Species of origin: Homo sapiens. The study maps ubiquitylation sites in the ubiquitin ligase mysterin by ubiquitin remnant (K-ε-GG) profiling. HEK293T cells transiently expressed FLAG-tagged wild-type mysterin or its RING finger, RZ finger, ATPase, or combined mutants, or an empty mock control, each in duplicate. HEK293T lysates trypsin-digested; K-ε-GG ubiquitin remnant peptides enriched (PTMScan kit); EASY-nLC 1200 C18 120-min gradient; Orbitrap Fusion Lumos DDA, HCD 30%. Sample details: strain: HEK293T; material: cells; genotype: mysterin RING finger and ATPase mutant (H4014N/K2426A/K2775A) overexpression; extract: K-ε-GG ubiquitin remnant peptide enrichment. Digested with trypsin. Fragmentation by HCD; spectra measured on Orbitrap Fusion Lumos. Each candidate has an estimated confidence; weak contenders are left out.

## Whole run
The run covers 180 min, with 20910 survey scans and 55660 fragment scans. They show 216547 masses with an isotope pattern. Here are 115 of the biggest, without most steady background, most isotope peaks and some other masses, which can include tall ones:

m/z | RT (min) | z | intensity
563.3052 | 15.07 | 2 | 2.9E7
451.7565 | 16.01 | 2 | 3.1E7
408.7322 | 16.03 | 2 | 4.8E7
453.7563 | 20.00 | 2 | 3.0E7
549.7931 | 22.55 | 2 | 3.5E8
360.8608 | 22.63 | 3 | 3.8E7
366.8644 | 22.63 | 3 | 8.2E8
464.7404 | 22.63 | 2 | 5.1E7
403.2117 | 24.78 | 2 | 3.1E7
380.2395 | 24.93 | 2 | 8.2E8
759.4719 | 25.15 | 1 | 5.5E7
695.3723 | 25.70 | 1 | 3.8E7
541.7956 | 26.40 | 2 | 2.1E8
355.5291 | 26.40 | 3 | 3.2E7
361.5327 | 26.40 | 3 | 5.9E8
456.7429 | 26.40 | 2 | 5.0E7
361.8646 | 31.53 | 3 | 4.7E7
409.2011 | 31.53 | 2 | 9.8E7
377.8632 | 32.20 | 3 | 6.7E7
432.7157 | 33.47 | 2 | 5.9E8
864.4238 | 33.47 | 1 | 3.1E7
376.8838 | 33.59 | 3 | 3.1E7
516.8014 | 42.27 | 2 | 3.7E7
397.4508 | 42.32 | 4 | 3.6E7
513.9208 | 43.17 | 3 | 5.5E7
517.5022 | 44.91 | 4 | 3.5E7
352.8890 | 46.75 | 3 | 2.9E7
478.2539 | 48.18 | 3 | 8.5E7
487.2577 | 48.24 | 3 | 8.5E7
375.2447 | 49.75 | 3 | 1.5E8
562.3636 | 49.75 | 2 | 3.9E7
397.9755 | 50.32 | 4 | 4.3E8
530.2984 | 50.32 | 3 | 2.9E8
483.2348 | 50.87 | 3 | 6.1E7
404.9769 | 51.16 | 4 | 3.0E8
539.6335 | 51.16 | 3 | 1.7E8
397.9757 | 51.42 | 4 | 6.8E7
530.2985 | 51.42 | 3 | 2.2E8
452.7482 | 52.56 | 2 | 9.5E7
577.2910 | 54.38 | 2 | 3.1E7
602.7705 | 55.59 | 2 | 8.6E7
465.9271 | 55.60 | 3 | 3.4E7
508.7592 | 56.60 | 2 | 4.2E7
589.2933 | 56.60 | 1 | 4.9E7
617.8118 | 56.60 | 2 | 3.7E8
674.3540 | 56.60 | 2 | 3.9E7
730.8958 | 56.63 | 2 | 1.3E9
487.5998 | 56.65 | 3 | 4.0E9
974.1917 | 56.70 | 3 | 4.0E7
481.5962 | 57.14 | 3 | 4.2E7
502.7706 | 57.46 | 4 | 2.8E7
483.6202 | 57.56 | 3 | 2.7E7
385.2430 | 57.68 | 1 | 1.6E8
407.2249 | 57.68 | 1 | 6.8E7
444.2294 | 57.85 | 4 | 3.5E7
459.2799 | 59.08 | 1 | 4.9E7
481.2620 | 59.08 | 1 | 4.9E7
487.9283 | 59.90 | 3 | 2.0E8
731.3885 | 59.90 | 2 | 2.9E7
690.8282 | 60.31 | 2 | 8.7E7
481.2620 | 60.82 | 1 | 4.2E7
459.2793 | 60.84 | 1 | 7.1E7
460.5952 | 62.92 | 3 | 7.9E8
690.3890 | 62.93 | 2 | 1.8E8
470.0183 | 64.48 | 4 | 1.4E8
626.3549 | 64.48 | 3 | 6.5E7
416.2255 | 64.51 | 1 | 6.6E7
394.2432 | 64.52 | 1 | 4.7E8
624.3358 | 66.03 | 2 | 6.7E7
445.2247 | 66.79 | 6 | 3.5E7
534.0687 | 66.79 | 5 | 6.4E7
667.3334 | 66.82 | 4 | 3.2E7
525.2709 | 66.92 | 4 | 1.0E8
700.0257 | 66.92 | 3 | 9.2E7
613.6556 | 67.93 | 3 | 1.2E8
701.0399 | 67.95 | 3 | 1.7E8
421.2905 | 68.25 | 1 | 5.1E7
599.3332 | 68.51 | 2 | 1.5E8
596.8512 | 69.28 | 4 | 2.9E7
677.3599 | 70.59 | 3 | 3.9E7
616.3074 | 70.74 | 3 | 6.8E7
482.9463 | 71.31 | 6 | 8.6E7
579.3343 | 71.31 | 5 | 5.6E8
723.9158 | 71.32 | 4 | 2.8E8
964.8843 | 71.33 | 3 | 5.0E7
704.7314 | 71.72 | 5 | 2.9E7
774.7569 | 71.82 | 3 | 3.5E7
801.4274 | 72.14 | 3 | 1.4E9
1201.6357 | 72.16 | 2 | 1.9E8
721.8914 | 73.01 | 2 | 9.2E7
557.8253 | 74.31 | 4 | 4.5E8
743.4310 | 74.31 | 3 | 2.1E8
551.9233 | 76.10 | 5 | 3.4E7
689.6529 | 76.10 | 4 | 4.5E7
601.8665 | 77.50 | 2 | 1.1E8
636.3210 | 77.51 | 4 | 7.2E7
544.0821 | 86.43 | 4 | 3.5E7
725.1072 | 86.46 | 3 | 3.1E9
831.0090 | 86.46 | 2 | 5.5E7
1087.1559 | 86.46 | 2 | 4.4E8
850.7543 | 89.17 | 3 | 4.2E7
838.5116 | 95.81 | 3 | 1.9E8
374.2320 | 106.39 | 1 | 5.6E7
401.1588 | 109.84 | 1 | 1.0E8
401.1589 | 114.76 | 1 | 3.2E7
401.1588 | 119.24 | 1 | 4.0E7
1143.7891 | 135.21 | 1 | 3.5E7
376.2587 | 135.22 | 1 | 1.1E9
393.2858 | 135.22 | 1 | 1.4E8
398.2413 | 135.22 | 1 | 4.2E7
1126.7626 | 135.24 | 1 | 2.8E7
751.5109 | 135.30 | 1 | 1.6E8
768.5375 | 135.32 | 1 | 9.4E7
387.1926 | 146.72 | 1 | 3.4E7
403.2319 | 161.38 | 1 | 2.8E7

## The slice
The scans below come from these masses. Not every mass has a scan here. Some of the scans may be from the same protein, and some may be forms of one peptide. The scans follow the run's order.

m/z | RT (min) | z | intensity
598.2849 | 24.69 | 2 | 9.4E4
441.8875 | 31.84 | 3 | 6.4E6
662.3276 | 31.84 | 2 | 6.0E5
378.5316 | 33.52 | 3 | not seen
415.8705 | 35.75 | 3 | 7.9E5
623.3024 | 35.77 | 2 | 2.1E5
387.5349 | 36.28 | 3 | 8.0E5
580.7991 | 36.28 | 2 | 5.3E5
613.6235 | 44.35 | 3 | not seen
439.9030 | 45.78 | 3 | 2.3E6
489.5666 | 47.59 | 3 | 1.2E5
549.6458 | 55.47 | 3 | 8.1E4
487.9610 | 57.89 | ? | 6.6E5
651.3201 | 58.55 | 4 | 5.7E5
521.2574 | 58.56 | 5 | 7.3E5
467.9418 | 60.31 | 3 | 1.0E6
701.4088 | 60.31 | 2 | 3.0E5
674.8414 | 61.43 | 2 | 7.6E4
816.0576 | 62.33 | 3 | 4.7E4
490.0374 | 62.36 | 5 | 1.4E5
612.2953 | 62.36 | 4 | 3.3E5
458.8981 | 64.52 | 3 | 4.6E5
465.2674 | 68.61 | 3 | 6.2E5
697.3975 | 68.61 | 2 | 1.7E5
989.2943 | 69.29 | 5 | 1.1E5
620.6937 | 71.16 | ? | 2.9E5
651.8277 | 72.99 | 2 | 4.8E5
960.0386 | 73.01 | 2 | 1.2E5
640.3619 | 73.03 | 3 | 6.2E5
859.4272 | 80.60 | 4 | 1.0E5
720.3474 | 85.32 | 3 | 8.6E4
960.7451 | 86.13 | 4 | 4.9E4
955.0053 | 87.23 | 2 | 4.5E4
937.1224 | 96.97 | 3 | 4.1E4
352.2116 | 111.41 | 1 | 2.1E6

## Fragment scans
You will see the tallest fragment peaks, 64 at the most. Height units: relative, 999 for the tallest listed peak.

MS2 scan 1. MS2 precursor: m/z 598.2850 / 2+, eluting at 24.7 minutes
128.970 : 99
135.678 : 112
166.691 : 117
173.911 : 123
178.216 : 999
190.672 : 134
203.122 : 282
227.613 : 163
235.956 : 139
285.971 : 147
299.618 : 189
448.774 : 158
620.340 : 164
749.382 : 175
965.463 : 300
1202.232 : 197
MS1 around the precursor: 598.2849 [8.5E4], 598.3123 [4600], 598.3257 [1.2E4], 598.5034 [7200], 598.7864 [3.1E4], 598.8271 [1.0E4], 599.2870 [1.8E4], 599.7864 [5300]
Putative peptide: VMTDESGK[GG]SK
Reliability: moderate
Could also be: VMTDESGKSK[GG] (very low)
What each peak is, taking the likeliest candidate: 620.340 = y5 | 749.382 = y6 +E | 965.463 = y8 +TD | 203.122 = a2

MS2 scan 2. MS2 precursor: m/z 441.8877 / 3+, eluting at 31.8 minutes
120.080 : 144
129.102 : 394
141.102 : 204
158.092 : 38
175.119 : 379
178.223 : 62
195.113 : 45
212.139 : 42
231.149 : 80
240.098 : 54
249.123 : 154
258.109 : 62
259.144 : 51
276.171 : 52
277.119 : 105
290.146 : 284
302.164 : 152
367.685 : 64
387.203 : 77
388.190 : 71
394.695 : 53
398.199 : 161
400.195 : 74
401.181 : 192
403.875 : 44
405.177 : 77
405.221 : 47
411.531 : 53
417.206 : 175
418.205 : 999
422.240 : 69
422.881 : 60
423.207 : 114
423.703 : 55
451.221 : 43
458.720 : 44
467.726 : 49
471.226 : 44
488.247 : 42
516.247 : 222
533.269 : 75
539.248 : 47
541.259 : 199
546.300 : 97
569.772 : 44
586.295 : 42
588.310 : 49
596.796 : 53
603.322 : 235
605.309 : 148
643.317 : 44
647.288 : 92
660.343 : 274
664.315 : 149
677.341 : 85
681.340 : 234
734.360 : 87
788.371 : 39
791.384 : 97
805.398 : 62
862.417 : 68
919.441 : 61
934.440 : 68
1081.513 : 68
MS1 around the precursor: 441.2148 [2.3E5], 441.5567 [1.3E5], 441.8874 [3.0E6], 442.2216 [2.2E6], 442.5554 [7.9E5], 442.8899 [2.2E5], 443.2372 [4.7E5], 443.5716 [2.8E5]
Putative peptide: KFEQMK[GG]QDR
Reliability: very high
Could also be: none found
What each peak is: 175.119 = y1 +R | 290.146 = y2 +D | 418.205 = y3 +Q | 660.343 = y4 +K[GG] | 791.384 = y5 +M | 919.441 = y6 +Q | 276.171 = b2 +KF | 533.269 = b4 +EQ | 664.315 = b5 +M | 158.092 = y1-NH3 | 400.195 = y3-H2O | 401.181 = y3-NH3 | 643.317 = y4-NH3 | 451.221 = y6-H2O++ | 259.144 = b2-NH3 | 387.203 = b3-H2O | 388.190 = b3-NH3 | 516.247 = b4-NH3 | 647.288 = b5-NH3 | 240.098 = internal EQ-H2O | 249.123 = internal FE-CO | 258.109 = internal EQ | 277.119 = internal FE | 405.177 = internal FEQ | 120.080 = imm F

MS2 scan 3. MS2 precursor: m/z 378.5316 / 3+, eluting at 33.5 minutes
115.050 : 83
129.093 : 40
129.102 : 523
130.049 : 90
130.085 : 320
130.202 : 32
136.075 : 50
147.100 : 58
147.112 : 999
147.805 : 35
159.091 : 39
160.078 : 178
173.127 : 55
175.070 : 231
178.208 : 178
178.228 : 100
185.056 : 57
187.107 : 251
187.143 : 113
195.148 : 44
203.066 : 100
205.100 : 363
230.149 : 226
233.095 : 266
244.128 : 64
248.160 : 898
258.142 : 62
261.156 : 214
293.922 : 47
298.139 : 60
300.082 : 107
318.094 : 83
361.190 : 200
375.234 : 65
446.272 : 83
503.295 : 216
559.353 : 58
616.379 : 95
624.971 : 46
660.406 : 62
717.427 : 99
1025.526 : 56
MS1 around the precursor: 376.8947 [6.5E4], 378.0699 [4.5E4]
Putative peptide: DSDVTLK[GG]NK
Reliability: very high
Could also be: none found
What each peak is: 147.112 = y1 +K | 261.156 = y2 +N | 503.295 = y3 +K[GG] | 616.379 = y4 +L | 717.427 = y5 +T | 203.066 = b2 +DS | 318.094 = b3 +D | 129.102 = y1-H2O | 130.085 = y1-NH3 | 244.128 = y2-NH3 | 185.056 = b2-H2O | 300.082 = b3-H2O | 175.070 = a2

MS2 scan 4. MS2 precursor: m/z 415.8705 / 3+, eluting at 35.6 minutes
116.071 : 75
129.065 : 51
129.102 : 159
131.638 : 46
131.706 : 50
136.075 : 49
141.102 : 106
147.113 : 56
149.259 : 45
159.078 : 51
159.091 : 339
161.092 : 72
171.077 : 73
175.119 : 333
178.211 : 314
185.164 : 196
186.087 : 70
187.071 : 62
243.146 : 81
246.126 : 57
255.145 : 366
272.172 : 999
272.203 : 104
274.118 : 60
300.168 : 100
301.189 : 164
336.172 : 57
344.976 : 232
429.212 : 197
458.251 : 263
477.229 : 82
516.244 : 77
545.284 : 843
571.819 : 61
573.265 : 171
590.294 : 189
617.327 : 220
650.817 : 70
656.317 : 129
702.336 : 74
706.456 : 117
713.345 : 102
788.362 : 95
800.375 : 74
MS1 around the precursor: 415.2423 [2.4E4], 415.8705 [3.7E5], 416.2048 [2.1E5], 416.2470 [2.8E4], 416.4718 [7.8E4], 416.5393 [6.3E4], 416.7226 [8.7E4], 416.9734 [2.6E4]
Putative peptide: K[GG]GESGQSWPR
Reliability: very high
Could also be: none found
What each peak is: 175.119 = y1 +R | 272.172 = y2 +P | 458.251 = y3 +W | 545.284 = y4 +S | 300.168 = b2 +K[GG]G | 429.212 = b3 +E | 516.244 = b4 +S | 573.265 = b5 +G | 788.362 = b7 +QS | 255.145 = y2-NH3 | 656.317 = y5-NH3 | 713.345 = y6-NH3 | 800.375 = y7-NH3 | 159.078 = internal GE-CO | 186.087 = internal GQ | 187.071 = internal GE | 246.126 = internal SW-CO | 274.118 = internal SW | 159.091 = imm W

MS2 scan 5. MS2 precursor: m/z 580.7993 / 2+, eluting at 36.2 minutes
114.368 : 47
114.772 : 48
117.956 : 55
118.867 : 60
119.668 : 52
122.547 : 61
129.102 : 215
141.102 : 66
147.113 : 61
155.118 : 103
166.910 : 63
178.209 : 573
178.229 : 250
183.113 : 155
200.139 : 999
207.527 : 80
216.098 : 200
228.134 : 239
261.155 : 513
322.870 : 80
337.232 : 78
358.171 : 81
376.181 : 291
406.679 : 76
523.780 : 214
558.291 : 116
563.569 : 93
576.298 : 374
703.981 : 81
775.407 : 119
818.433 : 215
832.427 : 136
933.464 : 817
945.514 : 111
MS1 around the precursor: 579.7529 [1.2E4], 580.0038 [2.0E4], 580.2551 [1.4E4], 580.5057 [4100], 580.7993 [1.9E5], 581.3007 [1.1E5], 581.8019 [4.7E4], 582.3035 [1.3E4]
Putative peptide: NLDK[GG]SIDNK
Reliability: very high
Could also be: none found
What each peak is: 147.113 = y1 +K | 261.155 = y2 +N | 376.181 = y3 +D | 576.298 = y5 +SI | 818.433 = y6 +K[GG] | 933.464 = y7 +D | 523.780 = y8++ +L | 228.134 = b2 +NL | 129.102 = y1-H2O | 358.171 = y3-H2O | 558.291 = y5-H2O | 200.139 = a2

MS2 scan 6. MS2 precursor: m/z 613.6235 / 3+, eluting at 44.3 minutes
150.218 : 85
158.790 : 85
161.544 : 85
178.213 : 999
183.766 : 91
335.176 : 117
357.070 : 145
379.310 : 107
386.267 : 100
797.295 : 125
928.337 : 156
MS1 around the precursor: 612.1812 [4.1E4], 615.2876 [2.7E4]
Putative peptide: KAVEQLK[GG]MEAC[Carbamidomethyl]M[Oxidation]DR
Reliability: very low
Could also be: K[GG]AVEQLKMEAC[Carbamidomethyl]M[Oxidation]DR (very low)
What each peak is, taking the likeliest candidate: 797.295 = y6 | 928.337 = y7 +M

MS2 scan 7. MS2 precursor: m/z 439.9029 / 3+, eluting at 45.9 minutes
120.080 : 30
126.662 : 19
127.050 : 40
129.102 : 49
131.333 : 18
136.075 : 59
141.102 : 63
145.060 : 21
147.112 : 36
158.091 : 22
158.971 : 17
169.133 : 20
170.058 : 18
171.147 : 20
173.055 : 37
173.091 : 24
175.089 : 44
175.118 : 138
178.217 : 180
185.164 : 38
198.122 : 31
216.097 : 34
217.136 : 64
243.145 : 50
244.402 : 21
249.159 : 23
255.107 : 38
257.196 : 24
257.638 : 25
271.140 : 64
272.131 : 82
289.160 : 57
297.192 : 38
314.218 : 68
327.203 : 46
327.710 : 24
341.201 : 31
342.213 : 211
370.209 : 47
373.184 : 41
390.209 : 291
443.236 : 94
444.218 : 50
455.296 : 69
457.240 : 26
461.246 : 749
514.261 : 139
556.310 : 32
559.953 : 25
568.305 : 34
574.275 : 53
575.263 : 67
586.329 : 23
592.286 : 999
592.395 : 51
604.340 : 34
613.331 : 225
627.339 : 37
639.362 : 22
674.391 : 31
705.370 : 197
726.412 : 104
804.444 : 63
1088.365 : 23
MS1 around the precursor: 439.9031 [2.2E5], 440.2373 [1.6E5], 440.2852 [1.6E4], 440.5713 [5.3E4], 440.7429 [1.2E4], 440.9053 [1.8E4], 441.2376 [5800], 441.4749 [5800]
Putative peptide: GDVK[GG]VIMATNR
Reliability: very high
Could also be: none found
What each peak is: 175.118 = y1 +R | 289.160 = y2 +N | 390.209 = y3 +T | 461.246 = y4 +A | 592.286 = y5 +M | 705.370 = y6 +I | 804.444 = y7 +V | 173.055 = b2 +GD | 514.261 = b4 +VK[GG] | 257.638 = b4++ | 613.331 = b5 +V | 726.412 = b6 +I | 158.091 = y1-NH3 | 272.131 = y2-NH3 | 373.184 = y3-NH3 | 443.236 = y4-H2O | 444.218 = y4-NH3 | 574.275 = y5-H2O | 575.263 = y5-NH3 | 145.060 = a2 | 173.091 = internal AT | 216.097 = internal TN | 314.218 = internal VK[GG]-CO | 342.213 = internal VK[GG] | 455.296 = internal K[GG]VI | 457.240 = internal DVK[GG] | 556.310 = internal DVK[GG]V

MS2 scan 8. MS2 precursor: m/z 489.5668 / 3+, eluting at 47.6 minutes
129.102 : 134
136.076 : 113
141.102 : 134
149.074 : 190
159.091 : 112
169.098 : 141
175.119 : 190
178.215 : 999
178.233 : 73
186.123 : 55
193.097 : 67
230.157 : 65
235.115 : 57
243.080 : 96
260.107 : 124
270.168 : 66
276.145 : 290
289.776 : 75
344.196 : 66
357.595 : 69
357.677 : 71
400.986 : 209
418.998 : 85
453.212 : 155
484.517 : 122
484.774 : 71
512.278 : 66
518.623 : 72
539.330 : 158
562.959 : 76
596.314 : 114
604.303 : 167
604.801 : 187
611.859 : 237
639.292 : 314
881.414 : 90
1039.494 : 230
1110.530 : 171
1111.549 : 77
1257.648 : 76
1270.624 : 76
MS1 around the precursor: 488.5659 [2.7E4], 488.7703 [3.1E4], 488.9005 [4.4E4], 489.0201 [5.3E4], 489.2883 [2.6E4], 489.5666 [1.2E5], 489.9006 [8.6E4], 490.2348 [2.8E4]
Putative peptide: MQPASAK[GG]WYDR
Reliability: very high
Could also be: none found
What each peak is: 175.119 = y1 +R | 453.212 = y3 +YD | 639.292 = y4 +W | 881.414 = y5 +K[GG] | 1039.494 = y7 +SA | 1110.530 = y8 +A | 604.303 = y9++ +P | 260.107 = b2 +MQ | 243.080 = b2-NH3 | 136.076 = imm Y | 159.091 = imm W | 604.801 = y9++ 13C

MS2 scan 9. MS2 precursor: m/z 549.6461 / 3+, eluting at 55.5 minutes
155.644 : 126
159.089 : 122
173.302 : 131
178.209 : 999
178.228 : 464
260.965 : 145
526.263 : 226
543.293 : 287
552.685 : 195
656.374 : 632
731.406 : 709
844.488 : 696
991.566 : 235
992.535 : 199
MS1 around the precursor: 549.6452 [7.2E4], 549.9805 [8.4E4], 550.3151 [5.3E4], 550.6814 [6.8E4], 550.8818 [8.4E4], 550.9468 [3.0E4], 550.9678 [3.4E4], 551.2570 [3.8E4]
Putative peptide: KSGVGNIFIK[GG]NLDK
Reliability: high
Could also be: none found
What each peak is: 731.406 = y5 | 844.488 = y6 +I | 991.566 = y7 +F | 543.293 = b6 | 656.374 = b7 +I | 526.263 = b6-NH3

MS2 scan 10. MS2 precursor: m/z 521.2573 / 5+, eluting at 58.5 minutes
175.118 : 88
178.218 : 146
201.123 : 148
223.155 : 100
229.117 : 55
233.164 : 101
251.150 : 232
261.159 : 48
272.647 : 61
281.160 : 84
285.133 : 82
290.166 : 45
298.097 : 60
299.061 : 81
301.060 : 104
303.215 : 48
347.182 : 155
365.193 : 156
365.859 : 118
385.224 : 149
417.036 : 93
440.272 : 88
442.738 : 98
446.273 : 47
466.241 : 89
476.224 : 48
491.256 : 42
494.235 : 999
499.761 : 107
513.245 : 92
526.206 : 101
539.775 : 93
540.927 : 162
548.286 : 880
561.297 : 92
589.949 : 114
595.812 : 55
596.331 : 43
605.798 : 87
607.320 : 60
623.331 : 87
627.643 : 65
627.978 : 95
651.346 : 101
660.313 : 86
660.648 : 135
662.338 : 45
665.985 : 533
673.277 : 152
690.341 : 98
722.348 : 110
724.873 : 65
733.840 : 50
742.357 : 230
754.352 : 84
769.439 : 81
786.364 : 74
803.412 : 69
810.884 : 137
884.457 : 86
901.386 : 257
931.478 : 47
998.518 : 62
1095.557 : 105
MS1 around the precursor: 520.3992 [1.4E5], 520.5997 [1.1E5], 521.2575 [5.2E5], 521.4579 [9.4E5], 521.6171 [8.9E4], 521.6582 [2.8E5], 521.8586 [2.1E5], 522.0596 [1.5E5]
Putative peptide: HLNEIDLFHC[Carbamidomethyl]IDPNDSK[GG]HKR
Reliability: very high
Could also be: none found
What each peak is: 175.118 = y1 +R | 303.215 = y2 +K | 440.272 = y3 +H | 769.439 = y5 +SK[GG] | 385.224 = y5++ | 442.738 = y6++ +D | 998.518 = y7 +N | 499.761 = y7++ | 1095.557 = y8 +P | 548.286 = y8++ | 365.859 = y8+++ | 605.798 = y9++ +D | 662.338 = y10++ +I | 742.357 = y11++ +C[Carbamidomethyl] | 810.884 = y12++ +H | 540.927 = y12+++ | 589.949 = y13+++ +F | 627.643 = y14+++ +L | 665.985 = y15+++ +D | 251.150 = b2 +HL | 365.193 = b3 +N | 494.235 = b4 +E | 607.320 = b5 +I | 722.348 = b6 +D | 754.352 = b12++ | 539.775 = y8-NH3++ | 733.840 = y11-NH3++ | 347.182 = b3-H2O | 476.224 = b4-H2O | 223.155 = a2 | 466.241 = a4 | 201.123 = internal ID-CO | 229.117 = internal ID | 233.164 = internal LF-CO | 261.159 = internal LF | 285.133 = internal FH | 298.097 = internal HC[Carbamidomethyl] | 513.245 = internal DLFH | 526.206 = internal HC[Carbamidomethyl]ID | 627.978 = y14+++ 13C

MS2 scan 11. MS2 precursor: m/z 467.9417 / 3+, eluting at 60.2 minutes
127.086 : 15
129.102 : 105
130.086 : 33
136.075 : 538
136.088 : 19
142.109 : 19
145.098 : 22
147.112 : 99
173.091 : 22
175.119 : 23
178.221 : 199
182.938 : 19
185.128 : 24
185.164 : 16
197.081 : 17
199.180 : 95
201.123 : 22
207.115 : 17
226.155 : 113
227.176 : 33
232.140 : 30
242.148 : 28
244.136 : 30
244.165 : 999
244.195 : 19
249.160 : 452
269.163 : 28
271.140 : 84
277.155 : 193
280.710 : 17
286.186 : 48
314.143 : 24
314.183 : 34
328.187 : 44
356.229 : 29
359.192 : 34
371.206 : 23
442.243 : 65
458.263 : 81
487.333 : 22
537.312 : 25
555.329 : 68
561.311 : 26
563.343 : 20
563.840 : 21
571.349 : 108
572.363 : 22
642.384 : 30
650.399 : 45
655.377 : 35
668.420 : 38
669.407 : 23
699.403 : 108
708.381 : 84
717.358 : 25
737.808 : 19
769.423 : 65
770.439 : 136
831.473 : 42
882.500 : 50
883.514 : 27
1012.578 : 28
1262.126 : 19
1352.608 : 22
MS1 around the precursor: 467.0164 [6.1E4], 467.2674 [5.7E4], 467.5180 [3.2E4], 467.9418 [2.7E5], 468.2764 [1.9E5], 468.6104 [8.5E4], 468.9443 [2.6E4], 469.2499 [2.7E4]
Putative peptide: YLIK[GG]AGALVDPK
Reliability: very high
Could also be: none found
What each peak is: 147.112 = y1 +K | 244.165 = y2 +P | 359.192 = y3 +D | 458.263 = y4 +V | 571.349 = y5 +L | 642.384 = y6 +A | 699.403 = y7 +G | 770.439 = y8 +A | 1012.578 = y9 +K[GG] | 277.155 = b2 +YL | 831.473 = b7 | 129.102 = y1-H2O | 130.086 = y1-NH3 | 226.155 = y2-H2O | 249.160 = a2 | 185.128 = internal AL | 199.180 = internal LI-CO | 227.176 = internal LI | 242.148 = internal GAL | 286.186 = internal K[GG]A-CO | 314.183 = internal K[GG]A | 328.187 = internal LVD | 356.229 = internal IK[GG] | 371.206 = internal K[GG]AG | 442.243 = internal K[GG]AGA | 136.075 = imm Y

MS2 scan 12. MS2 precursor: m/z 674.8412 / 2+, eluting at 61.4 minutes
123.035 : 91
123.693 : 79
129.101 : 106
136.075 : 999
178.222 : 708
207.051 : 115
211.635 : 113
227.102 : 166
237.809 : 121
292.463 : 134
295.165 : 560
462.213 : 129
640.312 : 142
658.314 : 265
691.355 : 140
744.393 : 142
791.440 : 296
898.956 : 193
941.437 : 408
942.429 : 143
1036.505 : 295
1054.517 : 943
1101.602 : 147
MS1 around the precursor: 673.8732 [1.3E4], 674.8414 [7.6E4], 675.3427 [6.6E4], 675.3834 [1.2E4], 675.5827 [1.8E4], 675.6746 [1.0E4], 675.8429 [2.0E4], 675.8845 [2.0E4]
Putative peptide: K[GG]QEGTPEGLYL
Reliability: high
Could also be: none found
What each peak is: 295.165 = y2 +YL | 691.355 = y6 | 658.314 = b5 | 941.437 = b8 +PEG | 1054.517 = b9 +L | 640.312 = b5-H2O | 462.213 = b8-H2O++ | 1036.505 = b9-H2O | 227.102 = internal PE | 136.075 = imm Y

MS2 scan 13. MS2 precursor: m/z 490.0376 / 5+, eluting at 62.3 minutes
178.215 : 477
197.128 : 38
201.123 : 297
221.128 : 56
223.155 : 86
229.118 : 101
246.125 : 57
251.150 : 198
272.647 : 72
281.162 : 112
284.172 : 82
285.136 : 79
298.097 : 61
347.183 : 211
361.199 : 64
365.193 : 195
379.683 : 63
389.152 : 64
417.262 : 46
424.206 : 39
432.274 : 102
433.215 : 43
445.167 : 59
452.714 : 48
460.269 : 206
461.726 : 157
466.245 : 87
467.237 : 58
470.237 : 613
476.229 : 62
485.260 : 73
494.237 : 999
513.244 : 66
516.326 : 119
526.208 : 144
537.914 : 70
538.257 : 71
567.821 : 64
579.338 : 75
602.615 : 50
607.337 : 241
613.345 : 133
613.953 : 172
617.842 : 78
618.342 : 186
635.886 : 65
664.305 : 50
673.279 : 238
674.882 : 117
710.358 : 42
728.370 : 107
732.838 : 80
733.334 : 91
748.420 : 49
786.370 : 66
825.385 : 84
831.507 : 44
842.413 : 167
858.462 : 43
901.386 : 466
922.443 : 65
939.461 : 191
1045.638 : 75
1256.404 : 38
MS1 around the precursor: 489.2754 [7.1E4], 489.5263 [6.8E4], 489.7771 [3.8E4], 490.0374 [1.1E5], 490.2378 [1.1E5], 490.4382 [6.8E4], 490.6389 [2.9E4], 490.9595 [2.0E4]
Relative to scan 10, the neutral mass is about 156.10 Da lighter. Shared peaks include that scan's b2, b3 and b4. Moved by the same mass, divided by the ion's charge: that scan's y3 to 284.172 (y2 here), y5 to 613.345 (y4 here), y7 to 842.413 (y6 here), y8 to 939.461 (y7 here), y8++ to 470.237 (y7++ here).
Putative peptide: HLNEIDLFHC[Carbamidomethyl]IDPNDSK[GG]HK
Reliability: very high
Could also be: none found
What each peak is: 284.172 = y2 +HK | 613.345 = y4 +SK[GG] | 728.370 = y5 +D | 842.413 = y6 +N | 939.461 = y7 +P | 470.237 = y7++ | 664.305 = y10++ +C[Carbamidomethyl]ID | 732.838 = y11++ +H | 537.914 = y12+++ +F | 613.953 = y14+++ +DL | 251.150 = b2 +HL | 365.193 = b3 +N | 494.237 = b4 +E | 710.358 = y5-H2O | 825.385 = y6-NH3 | 922.443 = y7-NH3 | 461.726 = y7-NH3++ | 347.183 = b3-H2O | 476.229 = b4-H2O | 223.155 = a2 | 466.245 = a4 | 201.123 = internal ID-CO | 229.118 = internal ID | 285.136 = internal FH | 298.097 = internal HC[Carbamidomethyl] | 389.152 = internal C[Carbamidomethyl]ID | 445.167 = internal FHC[Carbamidomethyl] | 467.237 = internal SK[GG]H | 513.244 = internal DLFH | 526.208 = internal HC[Carbamidomethyl]ID | 733.334 = y11++ 13C
Likely interfering peptide: RGFVFITFKEEEPVKK/4 at m/z 489.28, with 361.199 = b3 | 460.269 = b4 | 607.337 = b5 | 858.462 = y7

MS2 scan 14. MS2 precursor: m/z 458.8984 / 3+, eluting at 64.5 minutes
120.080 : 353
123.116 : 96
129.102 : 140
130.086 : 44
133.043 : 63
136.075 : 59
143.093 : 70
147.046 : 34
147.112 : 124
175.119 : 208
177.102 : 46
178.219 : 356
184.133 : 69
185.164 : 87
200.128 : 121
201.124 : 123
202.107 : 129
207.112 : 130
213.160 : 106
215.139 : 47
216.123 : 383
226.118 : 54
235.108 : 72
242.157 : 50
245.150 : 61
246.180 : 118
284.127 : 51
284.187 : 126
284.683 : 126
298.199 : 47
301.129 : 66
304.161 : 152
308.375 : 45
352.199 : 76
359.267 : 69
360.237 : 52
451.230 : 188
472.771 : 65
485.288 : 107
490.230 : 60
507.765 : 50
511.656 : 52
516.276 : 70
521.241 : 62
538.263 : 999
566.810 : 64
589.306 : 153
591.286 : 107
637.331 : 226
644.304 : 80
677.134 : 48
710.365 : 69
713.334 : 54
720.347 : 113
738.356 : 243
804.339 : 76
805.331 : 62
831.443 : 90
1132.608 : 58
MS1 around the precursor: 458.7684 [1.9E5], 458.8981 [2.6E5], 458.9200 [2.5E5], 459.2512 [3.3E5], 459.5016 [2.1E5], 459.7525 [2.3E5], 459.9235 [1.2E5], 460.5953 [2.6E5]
Putative peptide: SK[GG]GFGFVSFER
Reliability: very high
Could also be: none found
What each peak is: 175.119 = y1 +R | 304.161 = y2 +E | 451.230 = y3 +F | 226.118 = y3++ | 538.263 = y4 +S | 637.331 = y5 +V | 591.286 = b5 | 738.356 = b6 +F | 720.347 = b6-H2O | 710.365 = a6 | 120.080 = imm F

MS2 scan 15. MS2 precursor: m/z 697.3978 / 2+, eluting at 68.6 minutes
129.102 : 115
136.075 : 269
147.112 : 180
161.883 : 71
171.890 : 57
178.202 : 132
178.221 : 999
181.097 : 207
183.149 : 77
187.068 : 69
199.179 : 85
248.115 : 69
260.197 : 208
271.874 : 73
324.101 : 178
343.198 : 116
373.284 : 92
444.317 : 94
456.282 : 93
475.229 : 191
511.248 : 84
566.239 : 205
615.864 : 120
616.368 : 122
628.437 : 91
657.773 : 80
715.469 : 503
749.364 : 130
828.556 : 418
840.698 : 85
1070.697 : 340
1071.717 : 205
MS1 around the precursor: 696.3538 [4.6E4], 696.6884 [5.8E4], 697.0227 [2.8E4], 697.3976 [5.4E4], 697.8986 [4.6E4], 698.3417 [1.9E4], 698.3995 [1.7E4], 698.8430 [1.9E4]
Putative peptide: YC[Carbamidomethyl]K[GG]ISALALLK
Reliability: very high
Could also be: none found
What each peak is: 147.112 = y1 +K | 260.197 = y2 +L | 373.284 = y3 +L | 444.317 = y4 +A | 628.437 = y6 +AL | 715.469 = y7 +S | 828.556 = y8 +I | 1070.697 = y9 +K[GG] | 615.864 = y10++ +C[Carbamidomethyl] | 324.101 = b2 +YC[Carbamidomethyl] | 566.239 = b3 +K[GG] | 129.102 = y1-H2O | 343.198 = internal SALA | 136.075 = imm Y | 616.368 = y10++ 13C

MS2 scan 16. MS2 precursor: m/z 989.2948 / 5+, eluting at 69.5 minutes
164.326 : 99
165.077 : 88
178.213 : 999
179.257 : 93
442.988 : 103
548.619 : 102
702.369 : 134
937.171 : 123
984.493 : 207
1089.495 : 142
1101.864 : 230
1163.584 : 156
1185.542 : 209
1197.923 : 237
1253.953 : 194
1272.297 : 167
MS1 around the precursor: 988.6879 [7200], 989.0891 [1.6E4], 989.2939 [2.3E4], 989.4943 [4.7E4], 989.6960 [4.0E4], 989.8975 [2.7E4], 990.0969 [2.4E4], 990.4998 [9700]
Putative peptide: not identified

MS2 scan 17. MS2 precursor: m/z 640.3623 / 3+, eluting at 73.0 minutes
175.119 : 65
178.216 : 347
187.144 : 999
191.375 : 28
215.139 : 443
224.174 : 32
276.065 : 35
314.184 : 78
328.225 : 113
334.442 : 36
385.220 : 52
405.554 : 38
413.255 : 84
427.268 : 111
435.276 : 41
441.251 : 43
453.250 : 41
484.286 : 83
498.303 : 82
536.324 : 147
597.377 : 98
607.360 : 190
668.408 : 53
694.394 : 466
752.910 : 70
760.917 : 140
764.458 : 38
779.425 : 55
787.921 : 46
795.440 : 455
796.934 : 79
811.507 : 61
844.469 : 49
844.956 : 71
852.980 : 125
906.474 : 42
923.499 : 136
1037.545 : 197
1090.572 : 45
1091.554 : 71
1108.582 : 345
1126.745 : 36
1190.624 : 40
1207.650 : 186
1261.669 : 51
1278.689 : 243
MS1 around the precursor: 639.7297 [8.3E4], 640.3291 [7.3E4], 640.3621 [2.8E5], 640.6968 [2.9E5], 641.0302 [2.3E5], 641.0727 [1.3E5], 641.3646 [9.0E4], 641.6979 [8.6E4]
Putative peptide: TLLAK[GG]AVANQTSATFLR
Reliability: very high
Could also be: none found
What each peak is: 175.119 = y1 +R | 435.276 = y3 +FL | 536.324 = y4 +T | 607.360 = y5 +A | 694.394 = y6 +S | 795.440 = y7 +T | 923.499 = y8 +Q | 1037.545 = y9 +N | 1108.582 = y10 +A | 1207.650 = y11 +V | 1278.689 = y12 +A | 760.917 = y13++ +K[GG] | 852.980 = y15++ +LA | 215.139 = b2 +TL | 328.225 = b3 +L | 811.507 = b7 | 906.474 = y8-NH3 | 453.250 = y8-H2O++ | 1090.572 = y10-H2O | 1091.554 = y10-NH3 | 1190.624 = y11-NH3 | 1261.669 = y12-NH3 | 787.921 = y14-NH3++ | 844.469 = y15-NH3++ | 187.144 = a2 | 314.184 = internal AK[GG] | 385.220 = internal AK[GG]A | 413.255 = internal K[GG]AV | 427.268 = internal LAK[GG] | 498.303 = internal LAK[GG]A

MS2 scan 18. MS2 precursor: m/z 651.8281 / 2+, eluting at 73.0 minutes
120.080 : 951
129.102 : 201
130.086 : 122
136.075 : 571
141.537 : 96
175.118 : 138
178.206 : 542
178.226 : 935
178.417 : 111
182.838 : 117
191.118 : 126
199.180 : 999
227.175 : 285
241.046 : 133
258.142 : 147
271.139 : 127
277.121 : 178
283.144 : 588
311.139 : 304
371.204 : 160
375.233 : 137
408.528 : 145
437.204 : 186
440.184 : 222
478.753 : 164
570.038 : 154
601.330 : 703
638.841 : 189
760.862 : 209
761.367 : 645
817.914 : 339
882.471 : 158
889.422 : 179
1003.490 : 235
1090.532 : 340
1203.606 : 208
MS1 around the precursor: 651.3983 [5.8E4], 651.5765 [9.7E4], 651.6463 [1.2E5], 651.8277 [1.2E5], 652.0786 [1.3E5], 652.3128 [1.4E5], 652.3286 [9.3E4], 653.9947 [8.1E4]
Putative peptide: unassigned

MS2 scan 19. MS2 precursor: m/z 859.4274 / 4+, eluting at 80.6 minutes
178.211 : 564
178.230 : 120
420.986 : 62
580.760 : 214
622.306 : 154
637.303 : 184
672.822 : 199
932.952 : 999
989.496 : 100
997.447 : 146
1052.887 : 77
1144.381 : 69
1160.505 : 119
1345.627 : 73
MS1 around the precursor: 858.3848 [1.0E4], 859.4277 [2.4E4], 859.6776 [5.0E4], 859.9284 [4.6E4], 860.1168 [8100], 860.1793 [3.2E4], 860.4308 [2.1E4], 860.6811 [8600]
Putative peptide: SPEEGAETPVYLALLPPDAEGPHGQFVSEK[GG]R
Reliability: low
Could also be: none found
What each peak is: 932.952 = y16++ | 622.306 = y16+++ | 989.496 = y17++ +L | 997.447 = b10 | 1160.505 = b11 +Y

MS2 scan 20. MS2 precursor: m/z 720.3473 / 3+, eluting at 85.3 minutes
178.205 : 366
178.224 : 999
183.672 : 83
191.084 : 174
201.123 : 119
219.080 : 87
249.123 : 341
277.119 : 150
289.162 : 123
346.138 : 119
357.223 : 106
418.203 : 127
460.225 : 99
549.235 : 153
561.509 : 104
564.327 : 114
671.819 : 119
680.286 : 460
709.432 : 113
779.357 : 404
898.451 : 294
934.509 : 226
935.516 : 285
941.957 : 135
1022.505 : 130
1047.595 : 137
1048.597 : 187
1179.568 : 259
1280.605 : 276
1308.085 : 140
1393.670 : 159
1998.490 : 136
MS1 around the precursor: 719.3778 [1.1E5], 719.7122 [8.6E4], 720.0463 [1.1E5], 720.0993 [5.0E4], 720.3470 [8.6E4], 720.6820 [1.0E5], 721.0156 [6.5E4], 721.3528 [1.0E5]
Putative peptide: EFSPFGTITSAK[GG]VMMEGGR
Reliability: very high
Could also be: none found
What each peak is: 289.162 = y3 +GGR | 418.203 = y4 +E | 549.235 = y5 +M | 680.286 = y6 +M | 779.357 = y7 +V | 1179.568 = y10 +SAK[GG] | 1280.605 = y11 +T | 1393.670 = y12 +I | 898.451 = y16++ | 941.957 = y17++ +S | 277.119 = b2 +EF | 346.138 = b3-H2O | 249.123 = a2

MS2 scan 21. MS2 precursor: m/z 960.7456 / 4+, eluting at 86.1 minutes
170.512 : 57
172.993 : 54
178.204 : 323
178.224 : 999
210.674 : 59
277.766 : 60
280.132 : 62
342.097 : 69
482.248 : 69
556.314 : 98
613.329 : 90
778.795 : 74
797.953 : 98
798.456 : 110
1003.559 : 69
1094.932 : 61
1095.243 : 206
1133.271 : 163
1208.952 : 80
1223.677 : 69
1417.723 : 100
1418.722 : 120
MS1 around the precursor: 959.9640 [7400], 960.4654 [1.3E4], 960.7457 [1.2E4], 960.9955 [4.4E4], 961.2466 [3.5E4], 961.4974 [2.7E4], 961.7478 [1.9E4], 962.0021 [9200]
Putative peptide: ESVELPLTHPEYYEEMGIKPPK[GG]GVILYGPPGTGK
Reliability: low
Could also be: none found
What each peak is: 556.314 = y6 | 613.329 = y7 +G | 797.953 = y15++ | 1417.723 = y25++ | 1003.559 = y19-H2O++ | 798.456 = y15++ 13C

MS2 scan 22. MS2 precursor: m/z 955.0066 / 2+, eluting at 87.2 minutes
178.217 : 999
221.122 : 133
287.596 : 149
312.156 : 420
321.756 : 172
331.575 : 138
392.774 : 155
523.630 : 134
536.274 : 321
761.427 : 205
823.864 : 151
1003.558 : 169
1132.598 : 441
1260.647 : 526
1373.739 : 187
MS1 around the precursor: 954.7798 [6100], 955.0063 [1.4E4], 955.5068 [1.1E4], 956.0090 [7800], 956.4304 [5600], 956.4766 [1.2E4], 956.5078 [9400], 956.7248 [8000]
Putative peptide: [Gln->pyro-Glu]-QLPVDIQEEILSGK[GG]SR
Reliability: high
Could also be: none found
What each peak is: 761.427 = y6 | 1003.558 = y8 +EI | 1132.598 = y9 +E | 1260.647 = y10 +Q | 1373.739 = y11 +I | 536.274 = b5 | 312.156 = internal PVD

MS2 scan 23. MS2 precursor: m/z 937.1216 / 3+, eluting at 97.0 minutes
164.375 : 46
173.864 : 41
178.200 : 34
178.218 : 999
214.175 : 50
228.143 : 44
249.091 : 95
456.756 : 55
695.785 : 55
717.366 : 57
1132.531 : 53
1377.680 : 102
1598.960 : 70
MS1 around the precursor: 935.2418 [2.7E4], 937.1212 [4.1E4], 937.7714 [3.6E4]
Putative peptide: M[Oxidation]TLADDVTLDDLIMAK[GG]DDLSGADIK
Reliability: low
Could also be: M[Oxidation]TLADDVTLDDLIMAKDDLSGADIK[GG] (very low); MTLADDVTLDDLIM[Oxidation]AK[GG]DDLSGADIK (very low)
What each peak is, taking the likeliest candidate: 1377.680 = y12 | 249.091 = b2 +M[Oxidation]T

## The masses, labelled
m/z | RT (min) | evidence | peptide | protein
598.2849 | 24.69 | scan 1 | VMTDESGK[GG]SK (site uncertain) | PABPC1 (or a close relative)
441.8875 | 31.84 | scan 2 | KFEQMK[GG]QDR | PABPC1
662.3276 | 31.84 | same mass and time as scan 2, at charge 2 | KFEQMK[GG]QDR | PABPC1
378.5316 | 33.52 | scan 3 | DSDVTLK[GG]NK | EHMT1
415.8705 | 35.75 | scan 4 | K[GG]GESGQSWPR | PTGES3
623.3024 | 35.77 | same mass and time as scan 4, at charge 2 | K[GG]GESGQSWPR | PTGES3
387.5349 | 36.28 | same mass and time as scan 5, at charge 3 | NLDK[GG]SIDNK | PABPC1 (or a close relative)
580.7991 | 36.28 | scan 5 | NLDK[GG]SIDNK | PABPC1 (or a close relative)
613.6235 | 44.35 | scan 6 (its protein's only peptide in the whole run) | KAVEQLK[GG]MEAC[Carbamidomethyl]M[Oxidation]DR (only a guess) | GNG4, if the peptide is right (rests on one peptide)
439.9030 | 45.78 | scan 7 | GDVK[GG]VIMATNR | PSMC1
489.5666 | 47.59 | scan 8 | MQPASAK[GG]WYDR | PTGES3
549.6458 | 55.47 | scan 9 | KSGVGNIFIK[GG]NLDK | PABPC1 (or a close relative)
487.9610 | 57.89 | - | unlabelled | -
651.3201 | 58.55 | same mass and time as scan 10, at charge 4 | HLNEIDLFHC[Carbamidomethyl]IDPNDSK[GG]HKR | PTGES3
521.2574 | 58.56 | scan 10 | HLNEIDLFHC[Carbamidomethyl]IDPNDSK[GG]HKR | PTGES3
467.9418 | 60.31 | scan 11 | YLIK[GG]AGALVDPK | EHMT1
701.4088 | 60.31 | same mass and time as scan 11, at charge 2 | YLIK[GG]AGALVDPK | EHMT1
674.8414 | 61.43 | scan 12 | K[GG]QEGTPEGLYL | PSMC1
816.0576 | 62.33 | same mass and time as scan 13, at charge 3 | HLNEIDLFHC[Carbamidomethyl]IDPNDSK[GG]HK | PTGES3
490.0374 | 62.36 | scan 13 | HLNEIDLFHC[Carbamidomethyl]IDPNDSK[GG]HK | PTGES3
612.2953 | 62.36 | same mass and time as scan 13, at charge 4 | HLNEIDLFHC[Carbamidomethyl]IDPNDSK[GG]HK | PTGES3
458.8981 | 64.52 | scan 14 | SK[GG]GFGFVSFER | PABPC1 (or a close relative)
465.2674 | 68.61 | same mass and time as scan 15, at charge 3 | YC[Carbamidomethyl]K[GG]ISALALLK | COPS5
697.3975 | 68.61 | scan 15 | YC[Carbamidomethyl]K[GG]ISALALLK | COPS5
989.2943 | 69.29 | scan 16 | unlabelled | -
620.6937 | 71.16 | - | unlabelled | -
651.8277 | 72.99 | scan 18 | unlabelled | -
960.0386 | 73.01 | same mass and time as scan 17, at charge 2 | TLLAK[GG]AVANQTSATFLR | PSMC1
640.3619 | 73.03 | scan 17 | TLLAK[GG]AVANQTSATFLR | PSMC1
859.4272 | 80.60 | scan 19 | SPEEGAETPVYLALLPPDAEGPHGQFVSEK[GG]R (uncertain) | CBR1, if the peptide is right
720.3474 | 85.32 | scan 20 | EFSPFGTITSAK[GG]VMMEGGR | PABPC1
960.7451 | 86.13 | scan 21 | ESVELPLTHPEYYEEMGIKPPK[GG]GVILYGPPGTGK (uncertain) | PSMC1, if the peptide is right
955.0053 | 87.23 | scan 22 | [Gln->pyro-Glu]-QLPVDIQEEILSGK[GG]SR | POLI
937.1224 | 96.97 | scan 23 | M[Oxidation]TLADDVTLDDLIMAK[GG]DDLSGADIK (only a guess) | PSMC1, if the peptide is right
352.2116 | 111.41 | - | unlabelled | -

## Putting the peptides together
- Scans 1, 2, 5, 9, 14 and 20: 6 peptides of Polyadenylate-binding protein 1 (PABPC1, P11940). These scans cover residues 95-113, 222-240, 279-287 and 313-331 of its 636 residues. 4 of the peptides could also come from a close relative.
- Scans 3 and 11: 2 peptides of Histone-lysine N-methyltransferase EHMT1 (EHMT1, Q9H9B1). These scans cover residues 824-835 and 962-970 of its 1298 residues.
- Scans 4, 8, 10 and 13: 4 peptides of Prostaglandin E synthase 3 (PTGES3, Q15185). These scans cover residues 1-11, 49-68 and 79-88 of its 160 residues.
- Scans 7, 12 and 17: 3 peptides of 26S proteasome regulatory subunit 4 (PSMC1, P62191). These scans cover residues 233-249, 323-333 and 430-440 of its 440 residues. Scans 21 and 23 may belong here too.